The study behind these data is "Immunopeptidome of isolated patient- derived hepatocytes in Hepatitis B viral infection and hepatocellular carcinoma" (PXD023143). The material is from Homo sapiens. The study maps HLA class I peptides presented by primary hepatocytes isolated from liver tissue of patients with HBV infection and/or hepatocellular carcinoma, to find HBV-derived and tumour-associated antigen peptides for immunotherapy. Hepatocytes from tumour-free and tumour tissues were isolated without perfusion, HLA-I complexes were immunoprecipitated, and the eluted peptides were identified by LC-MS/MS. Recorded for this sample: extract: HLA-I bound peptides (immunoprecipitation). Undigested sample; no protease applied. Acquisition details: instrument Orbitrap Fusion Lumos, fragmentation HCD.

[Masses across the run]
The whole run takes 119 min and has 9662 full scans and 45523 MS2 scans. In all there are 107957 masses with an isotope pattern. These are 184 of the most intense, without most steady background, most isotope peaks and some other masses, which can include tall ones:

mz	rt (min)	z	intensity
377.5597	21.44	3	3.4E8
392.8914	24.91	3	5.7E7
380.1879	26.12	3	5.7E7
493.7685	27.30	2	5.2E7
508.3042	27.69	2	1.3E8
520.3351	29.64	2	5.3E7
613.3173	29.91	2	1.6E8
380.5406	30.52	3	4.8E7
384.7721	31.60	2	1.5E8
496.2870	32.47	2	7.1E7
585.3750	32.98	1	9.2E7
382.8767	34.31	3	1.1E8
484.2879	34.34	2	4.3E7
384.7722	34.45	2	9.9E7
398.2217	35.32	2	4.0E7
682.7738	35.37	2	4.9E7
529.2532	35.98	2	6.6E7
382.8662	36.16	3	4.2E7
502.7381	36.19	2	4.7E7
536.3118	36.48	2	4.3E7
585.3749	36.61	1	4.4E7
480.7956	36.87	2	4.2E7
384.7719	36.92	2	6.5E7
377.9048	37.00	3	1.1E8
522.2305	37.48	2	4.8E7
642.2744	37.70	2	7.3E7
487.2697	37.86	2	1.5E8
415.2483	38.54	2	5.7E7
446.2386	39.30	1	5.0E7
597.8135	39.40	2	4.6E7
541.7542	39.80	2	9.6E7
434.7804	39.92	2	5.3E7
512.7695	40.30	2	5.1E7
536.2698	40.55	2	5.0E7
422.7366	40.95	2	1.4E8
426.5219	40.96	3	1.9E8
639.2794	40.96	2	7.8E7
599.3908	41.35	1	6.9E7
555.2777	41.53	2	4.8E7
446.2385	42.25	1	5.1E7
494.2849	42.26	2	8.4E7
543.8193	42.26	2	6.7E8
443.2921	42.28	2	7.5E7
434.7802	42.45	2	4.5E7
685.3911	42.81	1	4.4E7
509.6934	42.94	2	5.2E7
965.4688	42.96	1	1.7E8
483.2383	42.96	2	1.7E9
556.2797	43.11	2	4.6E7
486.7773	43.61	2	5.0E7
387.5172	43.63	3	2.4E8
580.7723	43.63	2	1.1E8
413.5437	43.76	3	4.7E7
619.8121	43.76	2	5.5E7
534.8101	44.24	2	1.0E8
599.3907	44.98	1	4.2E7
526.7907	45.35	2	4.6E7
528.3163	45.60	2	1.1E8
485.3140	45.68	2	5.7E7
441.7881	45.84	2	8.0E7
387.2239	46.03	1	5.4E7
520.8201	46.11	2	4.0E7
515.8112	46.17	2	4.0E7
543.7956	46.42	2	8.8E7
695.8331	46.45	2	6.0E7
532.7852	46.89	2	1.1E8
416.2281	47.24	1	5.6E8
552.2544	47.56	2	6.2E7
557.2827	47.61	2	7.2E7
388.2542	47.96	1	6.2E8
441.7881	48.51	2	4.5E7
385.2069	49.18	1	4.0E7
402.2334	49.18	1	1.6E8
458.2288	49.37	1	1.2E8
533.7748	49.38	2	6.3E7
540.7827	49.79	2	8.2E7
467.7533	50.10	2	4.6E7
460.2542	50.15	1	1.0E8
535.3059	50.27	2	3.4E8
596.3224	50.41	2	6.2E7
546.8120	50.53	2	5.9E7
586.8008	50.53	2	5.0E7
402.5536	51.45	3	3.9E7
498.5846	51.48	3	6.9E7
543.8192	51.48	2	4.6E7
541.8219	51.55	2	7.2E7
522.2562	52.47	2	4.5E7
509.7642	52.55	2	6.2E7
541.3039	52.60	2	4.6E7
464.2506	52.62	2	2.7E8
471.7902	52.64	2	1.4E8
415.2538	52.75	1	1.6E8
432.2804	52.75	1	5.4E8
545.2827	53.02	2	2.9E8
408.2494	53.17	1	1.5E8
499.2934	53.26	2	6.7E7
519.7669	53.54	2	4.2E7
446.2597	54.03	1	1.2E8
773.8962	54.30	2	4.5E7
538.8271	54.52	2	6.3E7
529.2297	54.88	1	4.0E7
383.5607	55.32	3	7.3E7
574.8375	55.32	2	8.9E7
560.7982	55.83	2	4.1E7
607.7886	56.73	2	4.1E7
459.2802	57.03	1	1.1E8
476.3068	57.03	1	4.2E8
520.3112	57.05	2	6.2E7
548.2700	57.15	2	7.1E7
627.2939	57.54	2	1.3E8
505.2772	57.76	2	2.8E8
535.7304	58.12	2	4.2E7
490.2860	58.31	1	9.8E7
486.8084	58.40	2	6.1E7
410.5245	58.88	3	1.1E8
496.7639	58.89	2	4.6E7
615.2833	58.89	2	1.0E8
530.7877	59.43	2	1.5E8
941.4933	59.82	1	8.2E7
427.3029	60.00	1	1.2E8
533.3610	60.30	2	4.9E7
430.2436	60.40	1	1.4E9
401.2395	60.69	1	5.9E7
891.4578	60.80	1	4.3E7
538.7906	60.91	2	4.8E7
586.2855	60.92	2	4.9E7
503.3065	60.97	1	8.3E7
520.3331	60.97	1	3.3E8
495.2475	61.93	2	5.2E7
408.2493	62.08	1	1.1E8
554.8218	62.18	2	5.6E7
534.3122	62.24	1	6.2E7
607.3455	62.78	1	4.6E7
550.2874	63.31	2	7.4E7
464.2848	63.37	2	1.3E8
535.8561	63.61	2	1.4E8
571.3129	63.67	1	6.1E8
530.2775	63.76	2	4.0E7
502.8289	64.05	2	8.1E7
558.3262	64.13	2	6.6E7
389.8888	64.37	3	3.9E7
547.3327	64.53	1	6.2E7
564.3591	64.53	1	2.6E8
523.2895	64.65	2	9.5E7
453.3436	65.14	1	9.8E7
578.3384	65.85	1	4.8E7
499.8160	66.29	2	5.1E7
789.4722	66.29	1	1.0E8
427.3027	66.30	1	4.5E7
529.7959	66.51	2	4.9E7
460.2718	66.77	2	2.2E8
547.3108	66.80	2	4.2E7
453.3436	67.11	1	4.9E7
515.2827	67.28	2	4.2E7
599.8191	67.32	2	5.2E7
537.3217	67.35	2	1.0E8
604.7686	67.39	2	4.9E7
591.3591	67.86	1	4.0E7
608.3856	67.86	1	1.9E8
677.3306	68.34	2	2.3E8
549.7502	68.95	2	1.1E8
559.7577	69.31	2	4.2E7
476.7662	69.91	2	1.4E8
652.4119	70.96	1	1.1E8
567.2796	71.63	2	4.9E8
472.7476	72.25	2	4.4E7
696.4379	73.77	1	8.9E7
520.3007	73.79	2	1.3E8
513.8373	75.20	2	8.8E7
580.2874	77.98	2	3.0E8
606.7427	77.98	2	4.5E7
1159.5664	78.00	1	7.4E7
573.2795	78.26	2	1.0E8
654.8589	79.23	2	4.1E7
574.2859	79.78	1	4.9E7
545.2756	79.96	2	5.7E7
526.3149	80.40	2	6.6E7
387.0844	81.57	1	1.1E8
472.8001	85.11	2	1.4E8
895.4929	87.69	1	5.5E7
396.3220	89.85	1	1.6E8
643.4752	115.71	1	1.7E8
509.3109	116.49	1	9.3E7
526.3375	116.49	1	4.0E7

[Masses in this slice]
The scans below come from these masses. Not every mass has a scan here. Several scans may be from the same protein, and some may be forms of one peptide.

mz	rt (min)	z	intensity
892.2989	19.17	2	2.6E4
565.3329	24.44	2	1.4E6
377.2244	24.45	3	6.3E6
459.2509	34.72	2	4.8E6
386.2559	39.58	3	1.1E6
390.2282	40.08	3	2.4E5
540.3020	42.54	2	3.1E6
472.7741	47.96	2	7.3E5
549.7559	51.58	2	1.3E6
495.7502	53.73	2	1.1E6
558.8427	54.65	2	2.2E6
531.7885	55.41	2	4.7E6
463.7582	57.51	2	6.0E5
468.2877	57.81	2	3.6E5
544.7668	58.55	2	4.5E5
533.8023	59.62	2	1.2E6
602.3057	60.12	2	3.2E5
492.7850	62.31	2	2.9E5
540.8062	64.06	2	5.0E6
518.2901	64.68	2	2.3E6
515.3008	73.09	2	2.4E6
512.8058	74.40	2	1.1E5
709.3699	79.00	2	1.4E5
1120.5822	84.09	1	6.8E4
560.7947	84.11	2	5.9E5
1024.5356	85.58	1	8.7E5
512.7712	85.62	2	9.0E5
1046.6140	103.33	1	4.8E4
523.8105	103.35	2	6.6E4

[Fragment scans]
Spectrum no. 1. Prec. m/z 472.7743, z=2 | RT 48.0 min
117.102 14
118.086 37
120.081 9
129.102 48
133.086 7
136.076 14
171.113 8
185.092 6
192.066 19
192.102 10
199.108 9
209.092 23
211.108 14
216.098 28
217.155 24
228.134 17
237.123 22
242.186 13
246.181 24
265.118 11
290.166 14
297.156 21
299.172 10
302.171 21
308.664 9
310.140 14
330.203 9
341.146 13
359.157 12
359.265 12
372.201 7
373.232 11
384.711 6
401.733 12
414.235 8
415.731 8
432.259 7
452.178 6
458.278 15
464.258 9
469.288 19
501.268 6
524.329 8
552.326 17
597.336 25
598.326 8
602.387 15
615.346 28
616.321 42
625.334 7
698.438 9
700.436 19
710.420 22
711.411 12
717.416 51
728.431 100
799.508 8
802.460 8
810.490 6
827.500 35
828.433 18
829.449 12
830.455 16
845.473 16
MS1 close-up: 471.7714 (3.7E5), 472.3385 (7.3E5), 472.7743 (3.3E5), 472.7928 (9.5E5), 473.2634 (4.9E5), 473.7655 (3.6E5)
Ranked matches:
  VQDGSVLKV (99%)
Protein: Histone acetyltransferase KAT6B (KAT6B, Q8WYB5)
Peak assignments:
y1	118.086
b2-NH3	211.108
b2	228.134
y2	246.181
int. DGSV	359.157
y3	359.265
b8++	414.235
p-NH3++	464.258
y6	602.387
y7	717.416
y8	845.473

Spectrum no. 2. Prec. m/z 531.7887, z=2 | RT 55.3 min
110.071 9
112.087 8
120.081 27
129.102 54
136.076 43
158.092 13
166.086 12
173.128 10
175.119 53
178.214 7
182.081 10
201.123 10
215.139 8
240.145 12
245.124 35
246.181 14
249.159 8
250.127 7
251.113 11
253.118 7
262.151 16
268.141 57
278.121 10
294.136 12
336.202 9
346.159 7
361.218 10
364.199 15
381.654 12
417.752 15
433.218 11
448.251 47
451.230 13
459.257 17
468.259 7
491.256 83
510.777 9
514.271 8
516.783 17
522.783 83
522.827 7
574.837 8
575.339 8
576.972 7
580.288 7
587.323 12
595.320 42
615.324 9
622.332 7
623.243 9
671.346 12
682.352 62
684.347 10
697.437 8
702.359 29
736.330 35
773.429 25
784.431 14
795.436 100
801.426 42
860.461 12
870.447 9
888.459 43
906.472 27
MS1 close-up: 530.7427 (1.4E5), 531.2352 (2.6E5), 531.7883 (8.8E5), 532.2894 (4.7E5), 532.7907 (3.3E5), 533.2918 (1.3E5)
Ranked matches:
  [Gln->pyro-Glu]-QRLSFSVSR (99%)
Protein: Large ribosomal subunit protein mL43 (MRPL43, Q8N983)
Peak assignments:
imm(R-NH3)	112.087
imm(F)	120.081
y1-NH3	158.092
int. LS-CO	173.128
y1	175.119
int. LS	201.123
a2	240.145
y2-NH3	245.124
b2-H2O	250.127
b2-NH3	251.113
y2	262.151
b2	268.141
y3	361.218
b3-NH3	364.199
y4	448.251
b4-NH3	451.230
b4	468.259
p-H2O++	522.783
y5	595.320
b5	615.324
y6	682.352
b6-H2O	684.347
b6	702.359
a7	773.429
y7	795.436
b7	801.426
a8	860.461
b8-H2O	870.447
b8	888.459

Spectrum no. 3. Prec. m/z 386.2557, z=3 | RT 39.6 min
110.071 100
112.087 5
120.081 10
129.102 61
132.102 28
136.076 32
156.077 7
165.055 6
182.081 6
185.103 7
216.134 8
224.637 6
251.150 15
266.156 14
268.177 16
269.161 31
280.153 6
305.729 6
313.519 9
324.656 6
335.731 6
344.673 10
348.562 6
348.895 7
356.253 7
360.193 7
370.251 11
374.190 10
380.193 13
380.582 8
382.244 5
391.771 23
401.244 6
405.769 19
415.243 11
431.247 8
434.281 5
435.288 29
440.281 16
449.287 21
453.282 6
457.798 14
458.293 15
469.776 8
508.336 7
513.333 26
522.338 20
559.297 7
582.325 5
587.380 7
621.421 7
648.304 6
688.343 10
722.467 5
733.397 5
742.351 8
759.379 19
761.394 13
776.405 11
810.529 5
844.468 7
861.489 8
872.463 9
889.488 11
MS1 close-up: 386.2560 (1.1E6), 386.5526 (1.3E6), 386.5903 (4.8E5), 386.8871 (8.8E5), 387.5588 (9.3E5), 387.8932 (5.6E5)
Ranked matches:
  RRVLLTASKL (90%)
Protein: DENN domain-containing protein 1C (DENND1C, Q8IV53)
Peak assignments:
imm(R-NH3)	112.087
y1	132.102
b6++	370.251
p-NH3+++	380.582
y4-NH3	401.244
b7++	405.769
b8-H2O++	440.281
b8++	449.287
b4-NH3	508.336
b9++	513.333
b5-NH3	621.421
b6-NH3	722.467
b7	810.529
Further peaks fit a co-eluting peptide: KRYQEALHL, charge 3, m/z 386.55; its peaks: y2 269.161, y3 382.244, y4 453.282, y5 582.325, b6 776.405, b7 889.488

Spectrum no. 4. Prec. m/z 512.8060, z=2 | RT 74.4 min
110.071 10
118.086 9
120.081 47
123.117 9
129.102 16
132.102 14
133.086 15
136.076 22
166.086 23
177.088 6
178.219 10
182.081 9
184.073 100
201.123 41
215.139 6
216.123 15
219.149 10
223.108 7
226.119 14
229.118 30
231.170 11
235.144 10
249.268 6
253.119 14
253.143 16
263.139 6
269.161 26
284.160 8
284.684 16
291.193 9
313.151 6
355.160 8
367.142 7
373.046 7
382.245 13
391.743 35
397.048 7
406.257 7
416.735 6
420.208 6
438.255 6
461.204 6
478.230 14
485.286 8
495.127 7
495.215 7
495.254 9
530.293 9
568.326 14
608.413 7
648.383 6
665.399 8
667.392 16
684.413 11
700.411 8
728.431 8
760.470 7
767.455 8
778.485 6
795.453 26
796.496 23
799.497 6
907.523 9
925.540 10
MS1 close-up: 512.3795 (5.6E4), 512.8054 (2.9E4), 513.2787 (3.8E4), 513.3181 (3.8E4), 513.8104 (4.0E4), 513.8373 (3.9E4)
Ranked matches:
  VESTILLHI (99%)
Protein: Ubiquitin carboxyl-terminal hydrolase CYLD (CYLD, Q9NQC7)
Peak assignments:
imm(H)	110.071
y1	132.102
a2	201.123
b2	229.118
y2	269.161
y3	382.245
b8-H2O++	438.255
y5	608.413
y7-H2O	778.485
y7	796.496
y8-H2O	907.523
y8	925.540

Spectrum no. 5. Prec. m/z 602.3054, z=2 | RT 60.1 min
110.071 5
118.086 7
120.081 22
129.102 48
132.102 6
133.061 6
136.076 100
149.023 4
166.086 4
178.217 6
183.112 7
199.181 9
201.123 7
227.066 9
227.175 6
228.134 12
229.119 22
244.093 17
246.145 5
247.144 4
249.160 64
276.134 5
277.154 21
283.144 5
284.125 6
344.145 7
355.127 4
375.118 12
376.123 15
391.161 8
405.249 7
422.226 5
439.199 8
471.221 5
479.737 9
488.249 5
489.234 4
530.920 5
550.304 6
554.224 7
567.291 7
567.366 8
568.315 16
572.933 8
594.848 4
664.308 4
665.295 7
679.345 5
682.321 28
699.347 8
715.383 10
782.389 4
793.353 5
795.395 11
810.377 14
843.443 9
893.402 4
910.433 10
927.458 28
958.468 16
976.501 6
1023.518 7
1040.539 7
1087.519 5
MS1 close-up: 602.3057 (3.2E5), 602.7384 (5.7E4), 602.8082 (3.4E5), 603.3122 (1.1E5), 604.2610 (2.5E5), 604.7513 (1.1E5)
Ranked matches:
  YLKYFQDQV (99%)
Protein: Apolipoprotein L2 (APOL2, Q9BQE5)
Peak assignments:
y1	118.086
imm(F)	120.081
imm(Y)	136.076
y2-H2O	228.134
y2-NH3	229.119
int. QD	244.093
y2	246.145
a2	249.160
int. FQ	276.134
b2	277.154
y3-NH3	344.145
int. FQD	391.161
b3	405.249
b6++	422.226
int. YFQ	439.199
y4-H2O	471.221
b7++	479.737
y4	489.234
b4-H2O	550.304
int. YFQD	554.224
int. KYFQ	567.291
b4	568.315
b5	715.383
b6	843.443
y7-NH3	910.433
y7	927.458
b7	958.468
y8-NH3	1023.518
y8	1040.539

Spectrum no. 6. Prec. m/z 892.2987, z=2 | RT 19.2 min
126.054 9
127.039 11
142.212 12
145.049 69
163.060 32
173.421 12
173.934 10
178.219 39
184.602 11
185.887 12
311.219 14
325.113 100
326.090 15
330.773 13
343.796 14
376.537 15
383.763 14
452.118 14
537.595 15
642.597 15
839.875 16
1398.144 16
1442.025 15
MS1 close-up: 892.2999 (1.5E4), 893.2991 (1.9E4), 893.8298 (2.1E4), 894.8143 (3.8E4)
Ranked matches: no peptide assigned

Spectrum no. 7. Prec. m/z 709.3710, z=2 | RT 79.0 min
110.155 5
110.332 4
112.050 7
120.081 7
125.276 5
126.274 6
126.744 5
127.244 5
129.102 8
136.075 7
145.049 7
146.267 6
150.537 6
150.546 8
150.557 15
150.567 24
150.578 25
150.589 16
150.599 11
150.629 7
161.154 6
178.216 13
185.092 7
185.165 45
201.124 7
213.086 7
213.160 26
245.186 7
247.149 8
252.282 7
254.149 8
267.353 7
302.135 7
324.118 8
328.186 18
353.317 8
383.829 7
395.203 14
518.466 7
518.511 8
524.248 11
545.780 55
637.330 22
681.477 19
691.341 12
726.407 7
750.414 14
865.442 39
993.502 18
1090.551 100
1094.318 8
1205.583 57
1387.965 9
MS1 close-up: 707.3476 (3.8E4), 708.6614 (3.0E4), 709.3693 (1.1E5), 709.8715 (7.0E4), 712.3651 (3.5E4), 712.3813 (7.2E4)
Ranked matches:
  VIDPQDLLEGRY (99%)
Protein: Syndecan-4 (SDC4, P31431)
Peak assignments:
imm(Y)	136.075
int. DP-CO	185.092
a2	185.165
int. DP	213.086
b2	213.160
b3	328.186
y3	395.203
y4	524.248
y9++	545.780
y5	637.330
y6	750.414
y7	865.442
y8	993.502
y9	1090.551
y10	1205.583

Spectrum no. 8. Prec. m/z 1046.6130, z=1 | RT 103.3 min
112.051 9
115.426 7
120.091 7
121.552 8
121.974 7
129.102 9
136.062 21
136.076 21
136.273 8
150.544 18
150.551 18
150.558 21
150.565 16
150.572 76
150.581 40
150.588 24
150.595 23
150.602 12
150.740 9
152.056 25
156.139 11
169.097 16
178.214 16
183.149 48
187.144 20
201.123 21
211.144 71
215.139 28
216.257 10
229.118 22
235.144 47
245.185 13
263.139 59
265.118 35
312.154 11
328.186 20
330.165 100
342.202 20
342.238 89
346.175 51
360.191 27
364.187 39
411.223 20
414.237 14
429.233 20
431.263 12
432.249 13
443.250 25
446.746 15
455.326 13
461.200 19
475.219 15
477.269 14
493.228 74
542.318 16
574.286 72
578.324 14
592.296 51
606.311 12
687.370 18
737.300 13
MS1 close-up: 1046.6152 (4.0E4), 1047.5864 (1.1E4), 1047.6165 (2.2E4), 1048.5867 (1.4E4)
Ranked matches:
  VYTLDIPLL (99%)
Protein: Sodium-coupled neutral amino acid transporter 4 (SLC38A4, Q969I6)
Peak assignments:
imm(Y)	136.076
a2	235.144
y2	245.185
b2	263.139
int. TLD-H2O	312.154
int. TLD	330.165
int. LDI	342.202
y3	342.238
b3	364.187
int. TLDI	443.250
y4	455.326
b4	477.269
int. YTLD	493.228
b5-H2O	574.286
b5	592.296
b6-H2O	687.370

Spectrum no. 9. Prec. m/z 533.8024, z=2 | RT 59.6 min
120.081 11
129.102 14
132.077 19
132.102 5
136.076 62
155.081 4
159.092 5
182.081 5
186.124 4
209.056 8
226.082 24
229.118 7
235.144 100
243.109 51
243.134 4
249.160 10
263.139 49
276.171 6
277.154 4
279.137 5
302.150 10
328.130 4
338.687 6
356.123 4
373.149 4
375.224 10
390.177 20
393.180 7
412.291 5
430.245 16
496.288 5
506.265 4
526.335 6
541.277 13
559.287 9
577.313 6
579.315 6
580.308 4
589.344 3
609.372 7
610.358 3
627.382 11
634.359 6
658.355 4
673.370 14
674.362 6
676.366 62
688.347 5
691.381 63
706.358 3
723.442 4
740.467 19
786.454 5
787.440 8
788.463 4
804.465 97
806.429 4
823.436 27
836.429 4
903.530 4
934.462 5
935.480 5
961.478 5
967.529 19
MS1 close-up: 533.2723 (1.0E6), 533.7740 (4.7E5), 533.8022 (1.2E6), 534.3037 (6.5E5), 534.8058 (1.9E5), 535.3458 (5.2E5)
Ranked matches:
  VYIGKLNM[Oxidation]I (99%)
Protein: Exportin-1 (XPO1, O14980)
Peak assignments:
y1	132.102
imm(Y)	136.076
int. GK	186.124
a2	235.144
int. YI-CO	249.160
b2	263.139
int. YI	277.154
y2	279.137
y3	393.180
int. IGKL	412.291
y4	506.265
y6-CH4SO	627.382
y5	634.359
y6	691.381
y7-CH4SO	740.467
y7-NH3	787.440
b7	788.463
y7	804.465
y8-CH4SO	903.530
y8	967.529
Further peaks fit a co-eluting peptide: NQFPGFKEV, charge 2, m/z 533.27; its peaks: b2 243.109, y3 375.224, b3 390.177, y5 579.315, y6 676.366, y7 823.436

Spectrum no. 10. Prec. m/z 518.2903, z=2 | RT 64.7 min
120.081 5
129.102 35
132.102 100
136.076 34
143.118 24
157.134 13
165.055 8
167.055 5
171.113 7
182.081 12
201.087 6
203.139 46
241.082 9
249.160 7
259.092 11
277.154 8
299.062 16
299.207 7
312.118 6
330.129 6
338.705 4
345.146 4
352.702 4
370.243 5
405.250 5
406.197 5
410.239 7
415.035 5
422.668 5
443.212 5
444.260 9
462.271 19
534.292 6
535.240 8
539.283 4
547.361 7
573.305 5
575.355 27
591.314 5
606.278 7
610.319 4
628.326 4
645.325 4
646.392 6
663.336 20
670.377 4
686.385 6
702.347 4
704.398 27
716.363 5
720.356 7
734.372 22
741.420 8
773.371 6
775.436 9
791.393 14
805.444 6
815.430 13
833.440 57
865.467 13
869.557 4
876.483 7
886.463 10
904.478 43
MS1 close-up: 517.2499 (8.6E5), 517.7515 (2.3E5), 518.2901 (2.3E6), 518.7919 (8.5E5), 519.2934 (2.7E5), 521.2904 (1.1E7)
Ranked matches:
  GLKYIEEAI (99%)
Protein: Glutamine synthetase (GLUL, P15104)
Peak assignments:
y1	132.102
imm(Y)	136.076
a2	143.118
b2	171.113
int. EA	201.087
y2	203.139
int. EE-H2O	241.082
int. YI-CO	249.160
int. EE	259.092
int. YI	277.154
b3	299.207
int. EEA-H2O	312.118
int. EEA	330.129
b6++	352.702
int. LKY	405.250
int. YIE	406.197
y4-H2O	443.212
b4-H2O	444.260
b4	462.271
int. KYIE	534.292
int. YIEE	535.240
a5	547.361
b5	575.355
b6-H2O	686.385
b6	704.398
a7	805.444
b7-H2O	815.430
b7	833.440
y7	865.467
a8	876.483
b8-H2O	886.463
b8	904.478

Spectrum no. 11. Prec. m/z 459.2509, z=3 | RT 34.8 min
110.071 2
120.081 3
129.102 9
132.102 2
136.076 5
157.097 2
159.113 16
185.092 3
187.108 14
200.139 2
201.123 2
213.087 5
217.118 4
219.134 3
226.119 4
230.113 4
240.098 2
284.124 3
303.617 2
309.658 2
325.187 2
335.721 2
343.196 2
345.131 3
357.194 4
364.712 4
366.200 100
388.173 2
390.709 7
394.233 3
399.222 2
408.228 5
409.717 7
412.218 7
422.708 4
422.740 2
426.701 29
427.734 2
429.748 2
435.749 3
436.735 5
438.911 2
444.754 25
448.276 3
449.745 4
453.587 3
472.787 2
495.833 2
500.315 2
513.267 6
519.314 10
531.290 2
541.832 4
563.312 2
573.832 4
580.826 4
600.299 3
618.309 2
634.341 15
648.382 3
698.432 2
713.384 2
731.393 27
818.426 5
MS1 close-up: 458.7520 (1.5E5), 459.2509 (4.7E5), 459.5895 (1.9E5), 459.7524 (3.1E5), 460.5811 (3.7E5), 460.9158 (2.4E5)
Ranked matches: none found
Part of the spectrum fits: VSPDAKTSL, charge 2, m/z 459.25; its peaks: y1 132.102, b2 187.108, y2 219.134, y4 448.276, y5 519.314, y6 634.341, y7 731.393, y8 818.426

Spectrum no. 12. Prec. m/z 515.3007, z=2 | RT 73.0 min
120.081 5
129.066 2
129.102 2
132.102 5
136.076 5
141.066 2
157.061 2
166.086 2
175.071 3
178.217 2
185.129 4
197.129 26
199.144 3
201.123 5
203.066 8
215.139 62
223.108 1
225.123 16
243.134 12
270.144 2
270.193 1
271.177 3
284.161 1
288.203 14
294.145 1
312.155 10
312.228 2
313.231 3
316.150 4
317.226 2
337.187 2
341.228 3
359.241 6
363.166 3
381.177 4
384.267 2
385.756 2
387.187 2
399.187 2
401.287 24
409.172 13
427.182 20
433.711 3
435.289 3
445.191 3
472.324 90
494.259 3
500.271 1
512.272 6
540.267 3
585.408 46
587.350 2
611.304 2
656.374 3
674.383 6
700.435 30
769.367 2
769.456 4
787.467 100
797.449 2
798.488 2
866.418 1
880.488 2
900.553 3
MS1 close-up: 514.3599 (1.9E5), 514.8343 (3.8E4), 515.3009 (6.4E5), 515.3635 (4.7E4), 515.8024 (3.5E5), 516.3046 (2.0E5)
Ranked matches:
  ELSDIALRI (99%)
Protein: Fructose-bisphosphate aldolase C (ALDOC, P09972)
Peak assignments:
y1	132.102
int. SD-CO	175.071
int. IA	185.129
int. LS	201.123
int. SD	203.066
a2	215.139
b2-H2O	225.123
b2	243.134
y2-H2O	270.193
y2-NH3	271.177
y2	288.203
b3-H2O	312.155
int. LSD	316.150
int. ALR	341.228
int. SDIA	387.187
y3	401.287
b4-H2O	427.182
b4	445.191
y4	472.324
b5-H2O	540.267
y5	585.408
b6-H2O	611.304
y6	700.435
y7-H2O	769.456
y7	787.467
b8-H2O	880.488
y8	900.553

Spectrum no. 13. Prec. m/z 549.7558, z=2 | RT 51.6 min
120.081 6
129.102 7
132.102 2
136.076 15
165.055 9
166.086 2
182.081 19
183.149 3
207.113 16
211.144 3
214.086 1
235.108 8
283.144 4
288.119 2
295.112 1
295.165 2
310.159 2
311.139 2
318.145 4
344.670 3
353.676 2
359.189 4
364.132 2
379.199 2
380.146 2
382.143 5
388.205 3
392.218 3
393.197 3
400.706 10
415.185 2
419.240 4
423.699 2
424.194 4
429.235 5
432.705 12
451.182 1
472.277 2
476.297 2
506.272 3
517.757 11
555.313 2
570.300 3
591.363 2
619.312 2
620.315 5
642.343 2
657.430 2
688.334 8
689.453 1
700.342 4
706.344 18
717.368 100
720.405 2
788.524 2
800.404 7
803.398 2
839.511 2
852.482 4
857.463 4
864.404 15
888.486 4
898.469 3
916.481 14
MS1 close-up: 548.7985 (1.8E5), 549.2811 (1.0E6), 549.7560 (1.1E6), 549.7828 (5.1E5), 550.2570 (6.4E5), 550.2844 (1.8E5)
Ranked matches:
  SFM[Oxidation]PNSPRF (99%)
Protein: Solute carrier family 2, facilitated glucose transporter member 6 (SLC2A6, Q9UGQ3)
Peak assignments:
imm(F)	120.081
y1	166.086
a2	207.113
b2	235.108
int. FM[Oxidation]	295.112
b3-CH4SO	318.145
y6++	359.189
b3-H2O	364.132
b3	382.143
y7-CH4SO++	400.706
y3	419.240
y7-H2O++	423.699
y7-NH3++	424.194
y7++	432.705
y4	506.272
p-CH4SO++	517.757
y5	620.315
y6-NH3	700.342
y6	717.368
y7-CH4SO	800.404
y7	864.404
Further peaks fit a co-eluting peptide: KTEIM[Oxidation]SPLY, charge 2, m/z 549.28; its peaks: y1 182.081, y2 295.165, y3 392.218, b4 472.277, b5 619.312, b6 706.344, b7 803.398, b8 916.481

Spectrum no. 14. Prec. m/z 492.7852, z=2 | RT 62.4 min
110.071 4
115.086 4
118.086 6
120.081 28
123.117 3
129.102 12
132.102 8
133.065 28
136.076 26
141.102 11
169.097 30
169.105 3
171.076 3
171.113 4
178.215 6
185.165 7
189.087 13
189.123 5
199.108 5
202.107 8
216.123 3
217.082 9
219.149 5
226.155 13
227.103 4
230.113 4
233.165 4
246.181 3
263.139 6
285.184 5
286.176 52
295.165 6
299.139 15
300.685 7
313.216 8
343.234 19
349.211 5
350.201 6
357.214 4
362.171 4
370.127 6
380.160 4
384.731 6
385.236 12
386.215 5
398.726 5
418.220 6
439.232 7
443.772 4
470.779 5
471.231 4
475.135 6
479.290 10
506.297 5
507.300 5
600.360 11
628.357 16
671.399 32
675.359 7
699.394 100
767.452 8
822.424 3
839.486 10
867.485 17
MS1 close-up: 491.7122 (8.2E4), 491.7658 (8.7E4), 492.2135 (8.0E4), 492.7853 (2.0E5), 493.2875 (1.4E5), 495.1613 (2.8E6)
Ranked matches:
  FRNPLAPAV (99%)
Protein: GATOR1 complex protein NPRL3 (NPRL3, Q12980)
Peak assignments:
y1	118.086
imm(F)	120.081
y2-H2O	171.113
y2	189.123
y3	286.176
b6++	350.201
y4	357.214
b7++	398.726
b3	418.220
a5	600.360
b5	628.357
a6	671.399
b6	699.394
a8	839.486
b8	867.485

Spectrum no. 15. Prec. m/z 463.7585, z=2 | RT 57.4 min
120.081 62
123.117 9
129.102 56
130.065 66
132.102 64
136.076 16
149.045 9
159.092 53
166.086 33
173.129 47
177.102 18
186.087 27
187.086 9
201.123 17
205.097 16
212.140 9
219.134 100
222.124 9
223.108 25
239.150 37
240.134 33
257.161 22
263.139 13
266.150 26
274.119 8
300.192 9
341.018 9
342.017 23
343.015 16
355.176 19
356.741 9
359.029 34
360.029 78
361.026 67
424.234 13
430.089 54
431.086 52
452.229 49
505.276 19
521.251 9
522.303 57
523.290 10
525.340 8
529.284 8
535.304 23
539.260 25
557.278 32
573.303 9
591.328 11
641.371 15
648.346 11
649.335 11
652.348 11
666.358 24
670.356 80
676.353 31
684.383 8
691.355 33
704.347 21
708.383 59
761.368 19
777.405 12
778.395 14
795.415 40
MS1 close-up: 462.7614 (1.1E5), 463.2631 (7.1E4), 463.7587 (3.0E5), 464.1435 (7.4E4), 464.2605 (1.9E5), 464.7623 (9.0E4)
Ranked matches:
  KQPPAWSI (99%)
Protein: Selenoprotein P (SELENOP, P49908)
Peak assignments:
y1	132.102
imm(W)	159.092
y2-H2O	201.123
y2	219.134
b2-H2O	239.150
b2-NH3	240.134
b2	257.161
int. PPA	266.150
int. PAW	355.176
int. PPAW	452.229
b5-NH3	505.276
b5	522.303
int. PPAWS	539.260
y5	573.303
y6-H2O	652.348
y6	670.356
b6-NH3	691.355
b6	708.383
b7-H2O	777.405
b7-NH3	778.395
b7	795.415

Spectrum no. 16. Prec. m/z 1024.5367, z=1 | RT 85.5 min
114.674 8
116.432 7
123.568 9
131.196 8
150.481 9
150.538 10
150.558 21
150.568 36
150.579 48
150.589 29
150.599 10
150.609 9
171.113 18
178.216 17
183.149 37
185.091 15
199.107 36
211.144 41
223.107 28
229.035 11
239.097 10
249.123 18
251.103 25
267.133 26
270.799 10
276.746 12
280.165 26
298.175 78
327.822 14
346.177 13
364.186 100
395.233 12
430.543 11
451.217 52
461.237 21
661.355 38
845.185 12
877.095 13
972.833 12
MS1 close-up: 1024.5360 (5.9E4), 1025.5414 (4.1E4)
Ranked matches:
  SYLPISPTF (99%)
Protein: Solute carrier family 23 member 2 (SLC23A2, Q9UGH3)
Peak assignments:
a2	223.107
y2-H2O	249.123
b2	251.103
y2	267.133
int. PIS-H2O	280.165
int. PIS	298.175
y3-H2O	346.177
b3	364.186
y4	451.217
b4	461.237
b6	661.355

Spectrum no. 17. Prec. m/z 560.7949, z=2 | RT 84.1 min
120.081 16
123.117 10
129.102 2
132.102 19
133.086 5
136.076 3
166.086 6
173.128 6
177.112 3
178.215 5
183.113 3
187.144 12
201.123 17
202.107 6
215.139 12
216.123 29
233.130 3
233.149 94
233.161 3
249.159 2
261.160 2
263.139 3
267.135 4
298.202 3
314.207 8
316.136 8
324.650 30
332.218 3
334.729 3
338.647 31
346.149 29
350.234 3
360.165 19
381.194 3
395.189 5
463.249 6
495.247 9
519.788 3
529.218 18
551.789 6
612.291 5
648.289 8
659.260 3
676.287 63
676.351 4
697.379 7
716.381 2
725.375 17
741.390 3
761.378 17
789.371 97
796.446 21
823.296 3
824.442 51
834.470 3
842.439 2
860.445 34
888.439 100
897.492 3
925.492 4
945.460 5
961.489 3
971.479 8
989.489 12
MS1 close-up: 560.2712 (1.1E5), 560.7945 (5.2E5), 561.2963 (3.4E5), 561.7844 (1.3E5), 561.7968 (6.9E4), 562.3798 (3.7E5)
Ranked matches:
  [Gln->pyro-Glu]-QRM[Oxidation]NFLVTL (99%)
Protein: Piezo-type mechanosensitive ion channel component 1 (PIEZO1, Q92508)
Peak assignments:
imm(F)	120.081
y1	132.102
int. VT-CO	173.128
int. VT-H2O	183.113
int. VT	201.123
y2-H2O	215.139
y2	233.149
int. FL	261.160
y3-H2O	314.207
y3	332.218
b5++	338.647
b6++	395.189
b8++	495.247
b4	529.218
p-H2O++	551.789
b5-CH4SO	612.291
a5	648.289
b5-NH3	659.260
b5	676.287
b6-CH4SO	725.375
a6	761.378
b6	789.371
b7-CH4SO	824.442
a7	860.445
b7	888.439
b8-CH4SO	925.492
a8	961.489
b8-H2O	971.479
b8	989.489

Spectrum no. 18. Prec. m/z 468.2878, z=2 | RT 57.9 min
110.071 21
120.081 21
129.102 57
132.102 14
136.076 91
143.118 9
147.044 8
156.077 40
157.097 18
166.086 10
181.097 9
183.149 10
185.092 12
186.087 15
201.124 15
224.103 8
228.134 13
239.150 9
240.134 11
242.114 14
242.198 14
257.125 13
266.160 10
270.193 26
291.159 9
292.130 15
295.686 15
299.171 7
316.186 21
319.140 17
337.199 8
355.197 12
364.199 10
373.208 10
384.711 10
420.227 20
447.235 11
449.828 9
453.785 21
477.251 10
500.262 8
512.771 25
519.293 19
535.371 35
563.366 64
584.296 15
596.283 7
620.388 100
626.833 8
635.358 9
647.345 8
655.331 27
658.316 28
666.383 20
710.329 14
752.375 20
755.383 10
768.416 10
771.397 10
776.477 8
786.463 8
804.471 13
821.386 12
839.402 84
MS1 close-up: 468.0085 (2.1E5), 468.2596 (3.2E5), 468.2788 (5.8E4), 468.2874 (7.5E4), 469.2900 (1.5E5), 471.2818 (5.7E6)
Ranked matches:
  RIPPVGPSI (99%)
Protein: Arrestin domain-containing protein 2 (ARRDC2, Q8TBH0)
Peak assignments:
y1	132.102
y2-H2O	201.124
int. GPS-H2O	224.103
int. GPS	242.114
a2	242.198
b2	270.193
y3	316.186
y4-H2O	355.197
y4	373.208
a5	535.371
b5	563.366
b6	620.388
y7	666.383
a8	776.477
b8-H2O	786.463
b8	804.471

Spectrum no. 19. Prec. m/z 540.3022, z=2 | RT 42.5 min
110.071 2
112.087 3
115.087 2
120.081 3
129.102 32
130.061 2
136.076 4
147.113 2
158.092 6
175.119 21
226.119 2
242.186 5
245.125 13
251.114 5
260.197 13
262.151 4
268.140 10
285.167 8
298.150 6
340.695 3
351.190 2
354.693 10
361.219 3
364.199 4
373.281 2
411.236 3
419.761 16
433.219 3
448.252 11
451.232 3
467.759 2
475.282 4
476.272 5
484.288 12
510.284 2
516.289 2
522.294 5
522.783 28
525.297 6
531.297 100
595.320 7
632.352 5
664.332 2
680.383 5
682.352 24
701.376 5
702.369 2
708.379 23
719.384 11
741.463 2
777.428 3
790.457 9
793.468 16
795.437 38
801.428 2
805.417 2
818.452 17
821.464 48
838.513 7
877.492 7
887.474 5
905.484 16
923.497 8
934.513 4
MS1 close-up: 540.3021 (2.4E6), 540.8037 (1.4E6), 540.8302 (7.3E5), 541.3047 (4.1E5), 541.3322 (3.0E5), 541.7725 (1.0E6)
Against scan 2, this peptide measures about 17.03 Da heavier. Shared peaks include that scan's y1, y2, y3, y4, y5, y6 and y7. Shifted by that mass: that scan's b2 to 285.167, b5 to 632.352, b6 to 719.384, b7 to 818.452, b8 to 905.484.
Ranked matches:
  QRLSFSVSR (99%)
Protein: Large ribosomal subunit protein mL43 (MRPL43, Q8N983)
Peak assignments:
imm(R-NH3)	112.087
imm(F)	120.081
y1-NH3	158.092
y1	175.119
y2-NH3	245.125
y2	262.151
b2-NH3	268.140
b2	285.167
b6-H2O++	351.190
y3	361.219
y4	448.252
y8-NH3++	467.759
y8++	476.272
p-H2O++	531.297
y5	595.320
b5	632.352
y6	682.352
b6-H2O	701.376
b6	719.384
y7-H2O	777.428
a7	790.457
y7	795.437
b7-NH3	801.428
b7	818.452
a8	877.492
b8-H2O	887.474
b8	905.484
y8-NH3	934.513

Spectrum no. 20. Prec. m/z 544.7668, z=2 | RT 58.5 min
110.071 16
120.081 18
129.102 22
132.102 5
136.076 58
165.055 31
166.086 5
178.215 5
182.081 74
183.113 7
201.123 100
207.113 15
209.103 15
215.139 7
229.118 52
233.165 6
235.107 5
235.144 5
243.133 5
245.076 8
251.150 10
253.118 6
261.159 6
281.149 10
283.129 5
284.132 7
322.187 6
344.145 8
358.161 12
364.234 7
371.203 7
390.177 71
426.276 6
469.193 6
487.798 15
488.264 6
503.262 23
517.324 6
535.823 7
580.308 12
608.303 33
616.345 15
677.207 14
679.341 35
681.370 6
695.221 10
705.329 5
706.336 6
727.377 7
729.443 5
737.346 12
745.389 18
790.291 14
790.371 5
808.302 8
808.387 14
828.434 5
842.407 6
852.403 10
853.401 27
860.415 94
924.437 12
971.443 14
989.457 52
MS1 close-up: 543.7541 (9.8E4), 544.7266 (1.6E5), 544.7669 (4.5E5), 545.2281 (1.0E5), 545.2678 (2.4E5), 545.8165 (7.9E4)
Ranked matches:
  VEDELLHAY (99%)
Protein: Sodium-coupled neutral amino acid transporter 4 (SLC38A4, Q969I6)
Peak assignments:
imm(H)	110.071
imm(Y)	136.076
y1	182.081
a2	201.123
int. HA	209.103
int. EL-CO	215.139
b2	229.118
y2-H2O	235.107
int. EL	243.133
int. ED	245.076
int. LH	251.150
y2	253.118
int. LHA	322.187
b3	344.145
int. DEL	358.161
int. LLH	364.234
y3	390.177
y4	503.262
y5	616.345
y6-H2O	727.377
y6	745.389
y7-H2O	842.407
y7	860.415
y8-H2O	971.443
y8	989.457

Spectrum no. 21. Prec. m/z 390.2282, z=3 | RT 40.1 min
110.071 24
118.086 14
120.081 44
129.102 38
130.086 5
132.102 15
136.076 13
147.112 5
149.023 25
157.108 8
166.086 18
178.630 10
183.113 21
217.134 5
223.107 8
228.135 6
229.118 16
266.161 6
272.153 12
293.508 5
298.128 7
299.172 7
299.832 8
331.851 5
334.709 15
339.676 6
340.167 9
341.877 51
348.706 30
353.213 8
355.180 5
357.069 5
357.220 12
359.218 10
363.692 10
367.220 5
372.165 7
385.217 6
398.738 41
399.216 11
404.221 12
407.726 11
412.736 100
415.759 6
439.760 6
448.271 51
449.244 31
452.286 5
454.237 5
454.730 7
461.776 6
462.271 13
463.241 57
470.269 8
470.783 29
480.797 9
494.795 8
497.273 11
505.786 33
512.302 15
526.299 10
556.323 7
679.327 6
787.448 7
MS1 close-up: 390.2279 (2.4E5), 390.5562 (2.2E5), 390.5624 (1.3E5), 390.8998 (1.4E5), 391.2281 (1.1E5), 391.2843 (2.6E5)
Ranked matches:
  RRHFVQVQV (99%)
Protein: Exportin-1 (XPO1, O14980)
Peak assignments:
imm(H)	110.071
y1	118.086
imm(F)	120.081
b2++	157.108
y2-H2O	228.135
y2-NH3	229.118
b4++	299.172
b5++	348.706
b6-NH3++	404.221
b6++	412.736
b7++	462.271
b8++	526.299

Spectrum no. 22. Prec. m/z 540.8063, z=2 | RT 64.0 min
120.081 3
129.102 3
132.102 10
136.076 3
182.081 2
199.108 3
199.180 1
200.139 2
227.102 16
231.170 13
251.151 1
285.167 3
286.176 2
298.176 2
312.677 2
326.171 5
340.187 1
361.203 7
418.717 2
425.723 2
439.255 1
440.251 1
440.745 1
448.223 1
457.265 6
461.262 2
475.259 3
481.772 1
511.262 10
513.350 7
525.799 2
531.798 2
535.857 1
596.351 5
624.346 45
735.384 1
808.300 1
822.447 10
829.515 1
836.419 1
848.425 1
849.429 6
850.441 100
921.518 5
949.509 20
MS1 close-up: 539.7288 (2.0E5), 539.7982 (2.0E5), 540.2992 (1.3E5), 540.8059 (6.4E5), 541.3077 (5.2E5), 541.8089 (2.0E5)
Ranked matches:
  RQPELPEVI (99%)
Protein: Catenin delta-1 (CTNND1, O60716)
Peak assignments:
y1	132.102
int. PE-CO	199.108
int. PE	227.102
y2	231.170
b2	285.167
b5++	312.677
int. PEV	326.171
int. PEL	340.187
b6++	361.203
b7++	425.723
y4-H2O	439.255
y4	457.265
b8++	475.259
b4	511.262
p-H2O++	531.798
a5	596.351
b5	624.346
a7	822.447
b7	850.441
a8	921.518
b8	949.509

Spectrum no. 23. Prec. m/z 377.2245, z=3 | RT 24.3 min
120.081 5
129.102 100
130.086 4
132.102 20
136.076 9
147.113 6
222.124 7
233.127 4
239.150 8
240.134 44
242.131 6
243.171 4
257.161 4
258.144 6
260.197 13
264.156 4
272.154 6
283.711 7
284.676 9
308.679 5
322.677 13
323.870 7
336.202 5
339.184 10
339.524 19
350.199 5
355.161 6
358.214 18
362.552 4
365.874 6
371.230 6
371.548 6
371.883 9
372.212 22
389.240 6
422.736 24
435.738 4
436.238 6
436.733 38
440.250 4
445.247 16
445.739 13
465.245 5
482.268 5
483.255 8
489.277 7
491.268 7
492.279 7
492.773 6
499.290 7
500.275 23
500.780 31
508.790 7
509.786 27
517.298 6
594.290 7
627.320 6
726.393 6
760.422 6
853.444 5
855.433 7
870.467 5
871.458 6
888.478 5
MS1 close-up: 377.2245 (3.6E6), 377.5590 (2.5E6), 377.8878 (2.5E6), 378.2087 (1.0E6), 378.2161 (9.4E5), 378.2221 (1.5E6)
Ranked matches:
  KQKDLQEKI (99%)
Protein: Phosducin-like protein (PDCL, Q13371)
Peak assignments:
b2-H2O++	120.081
y1	132.102
b2-H2O	239.150
b2-NH3	240.134
b4-NH3++	242.131
y2-NH3	243.171
b2	257.161
y2	260.197
y3-H2O	371.230
p-NH3+++	371.548
y3-NH3	372.212
y3	389.240
b7++	435.738
b4-H2O	482.268
b4-NH3	483.255
b8-NH3++	491.268
y8-H2O++	492.279
y8-NH3++	492.773
y4-H2O	499.290
y4	517.298
b7-NH3	853.444
b7	870.467

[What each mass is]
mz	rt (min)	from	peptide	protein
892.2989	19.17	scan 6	unassigned	-
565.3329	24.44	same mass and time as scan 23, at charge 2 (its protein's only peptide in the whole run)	KQKDLQEKI	PDCL (rests on one peptide)
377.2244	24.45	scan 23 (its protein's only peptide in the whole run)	KQKDLQEKI	PDCL (rests on one peptide)
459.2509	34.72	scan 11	unassigned	-
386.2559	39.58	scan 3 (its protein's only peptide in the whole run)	RRVLLTASKL	DENND1C (rests on one peptide)
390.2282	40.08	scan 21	RRHFVQVQV	XPO1
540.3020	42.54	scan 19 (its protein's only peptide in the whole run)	QRLSFSVSR	MRPL43 (rests on one peptide)
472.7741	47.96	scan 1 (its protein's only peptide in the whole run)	VQDGSVLKV	KAT6B (rests on one peptide)
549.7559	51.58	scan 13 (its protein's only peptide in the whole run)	SFM[Oxidation]PNSPRF	SLC2A6 (rests on one peptide)
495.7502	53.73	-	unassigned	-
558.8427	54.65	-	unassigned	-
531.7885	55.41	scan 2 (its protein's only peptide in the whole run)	[Gln->pyro-Glu]-QRLSFSVSR	MRPL43 (rests on one peptide)
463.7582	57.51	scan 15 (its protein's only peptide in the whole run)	KQPPAWSI	SELENOP (rests on one peptide)
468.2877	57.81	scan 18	RIPPVGPSI	ARRDC2
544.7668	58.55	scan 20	VEDELLHAY	SLC38A4
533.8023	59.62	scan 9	VYIGKLNM[Oxidation]I	XPO1
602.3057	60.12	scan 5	YLKYFQDQV	APOL2
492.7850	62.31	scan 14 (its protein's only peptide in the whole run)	FRNPLAPAV	NPRL3 (rests on one peptide)
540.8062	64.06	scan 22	RQPELPEVI	CTNND1
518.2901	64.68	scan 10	GLKYIEEAI	GLUL
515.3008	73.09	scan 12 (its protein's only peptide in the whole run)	ELSDIALRI	ALDOC (rests on one peptide)
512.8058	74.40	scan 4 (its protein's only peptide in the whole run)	VESTILLHI	CYLD (rests on one peptide)
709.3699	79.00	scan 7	VIDPQDLLEGRY	SDC4
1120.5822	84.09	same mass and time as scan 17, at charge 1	[Gln->pyro-Glu]-QRM[Oxidation]NFLVTL	PIEZO1
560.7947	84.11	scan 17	[Gln->pyro-Glu]-QRM[Oxidation]NFLVTL	PIEZO1
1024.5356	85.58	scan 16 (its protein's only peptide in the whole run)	SYLPISPTF	SLC23A2 (rests on one peptide)
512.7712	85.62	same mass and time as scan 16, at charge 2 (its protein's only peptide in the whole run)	SYLPISPTF	SLC23A2 (rests on one peptide)
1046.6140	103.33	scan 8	VYTLDIPLL	SLC38A4
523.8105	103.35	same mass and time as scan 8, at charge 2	VYTLDIPLL	SLC38A4

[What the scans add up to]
- Scans 8 and 20: 2 peptides of Sodium-coupled neutral amino acid transporter 4 (SLC38A4, Q969I6). These scans cover residues 394-402 and 405-413 of its 547 residues.
- Scans 9 and 21: 2 peptides of Exportin-1 (XPO1, O14980). These scans cover residues 125-133 and 596-604 of its 1071 residues.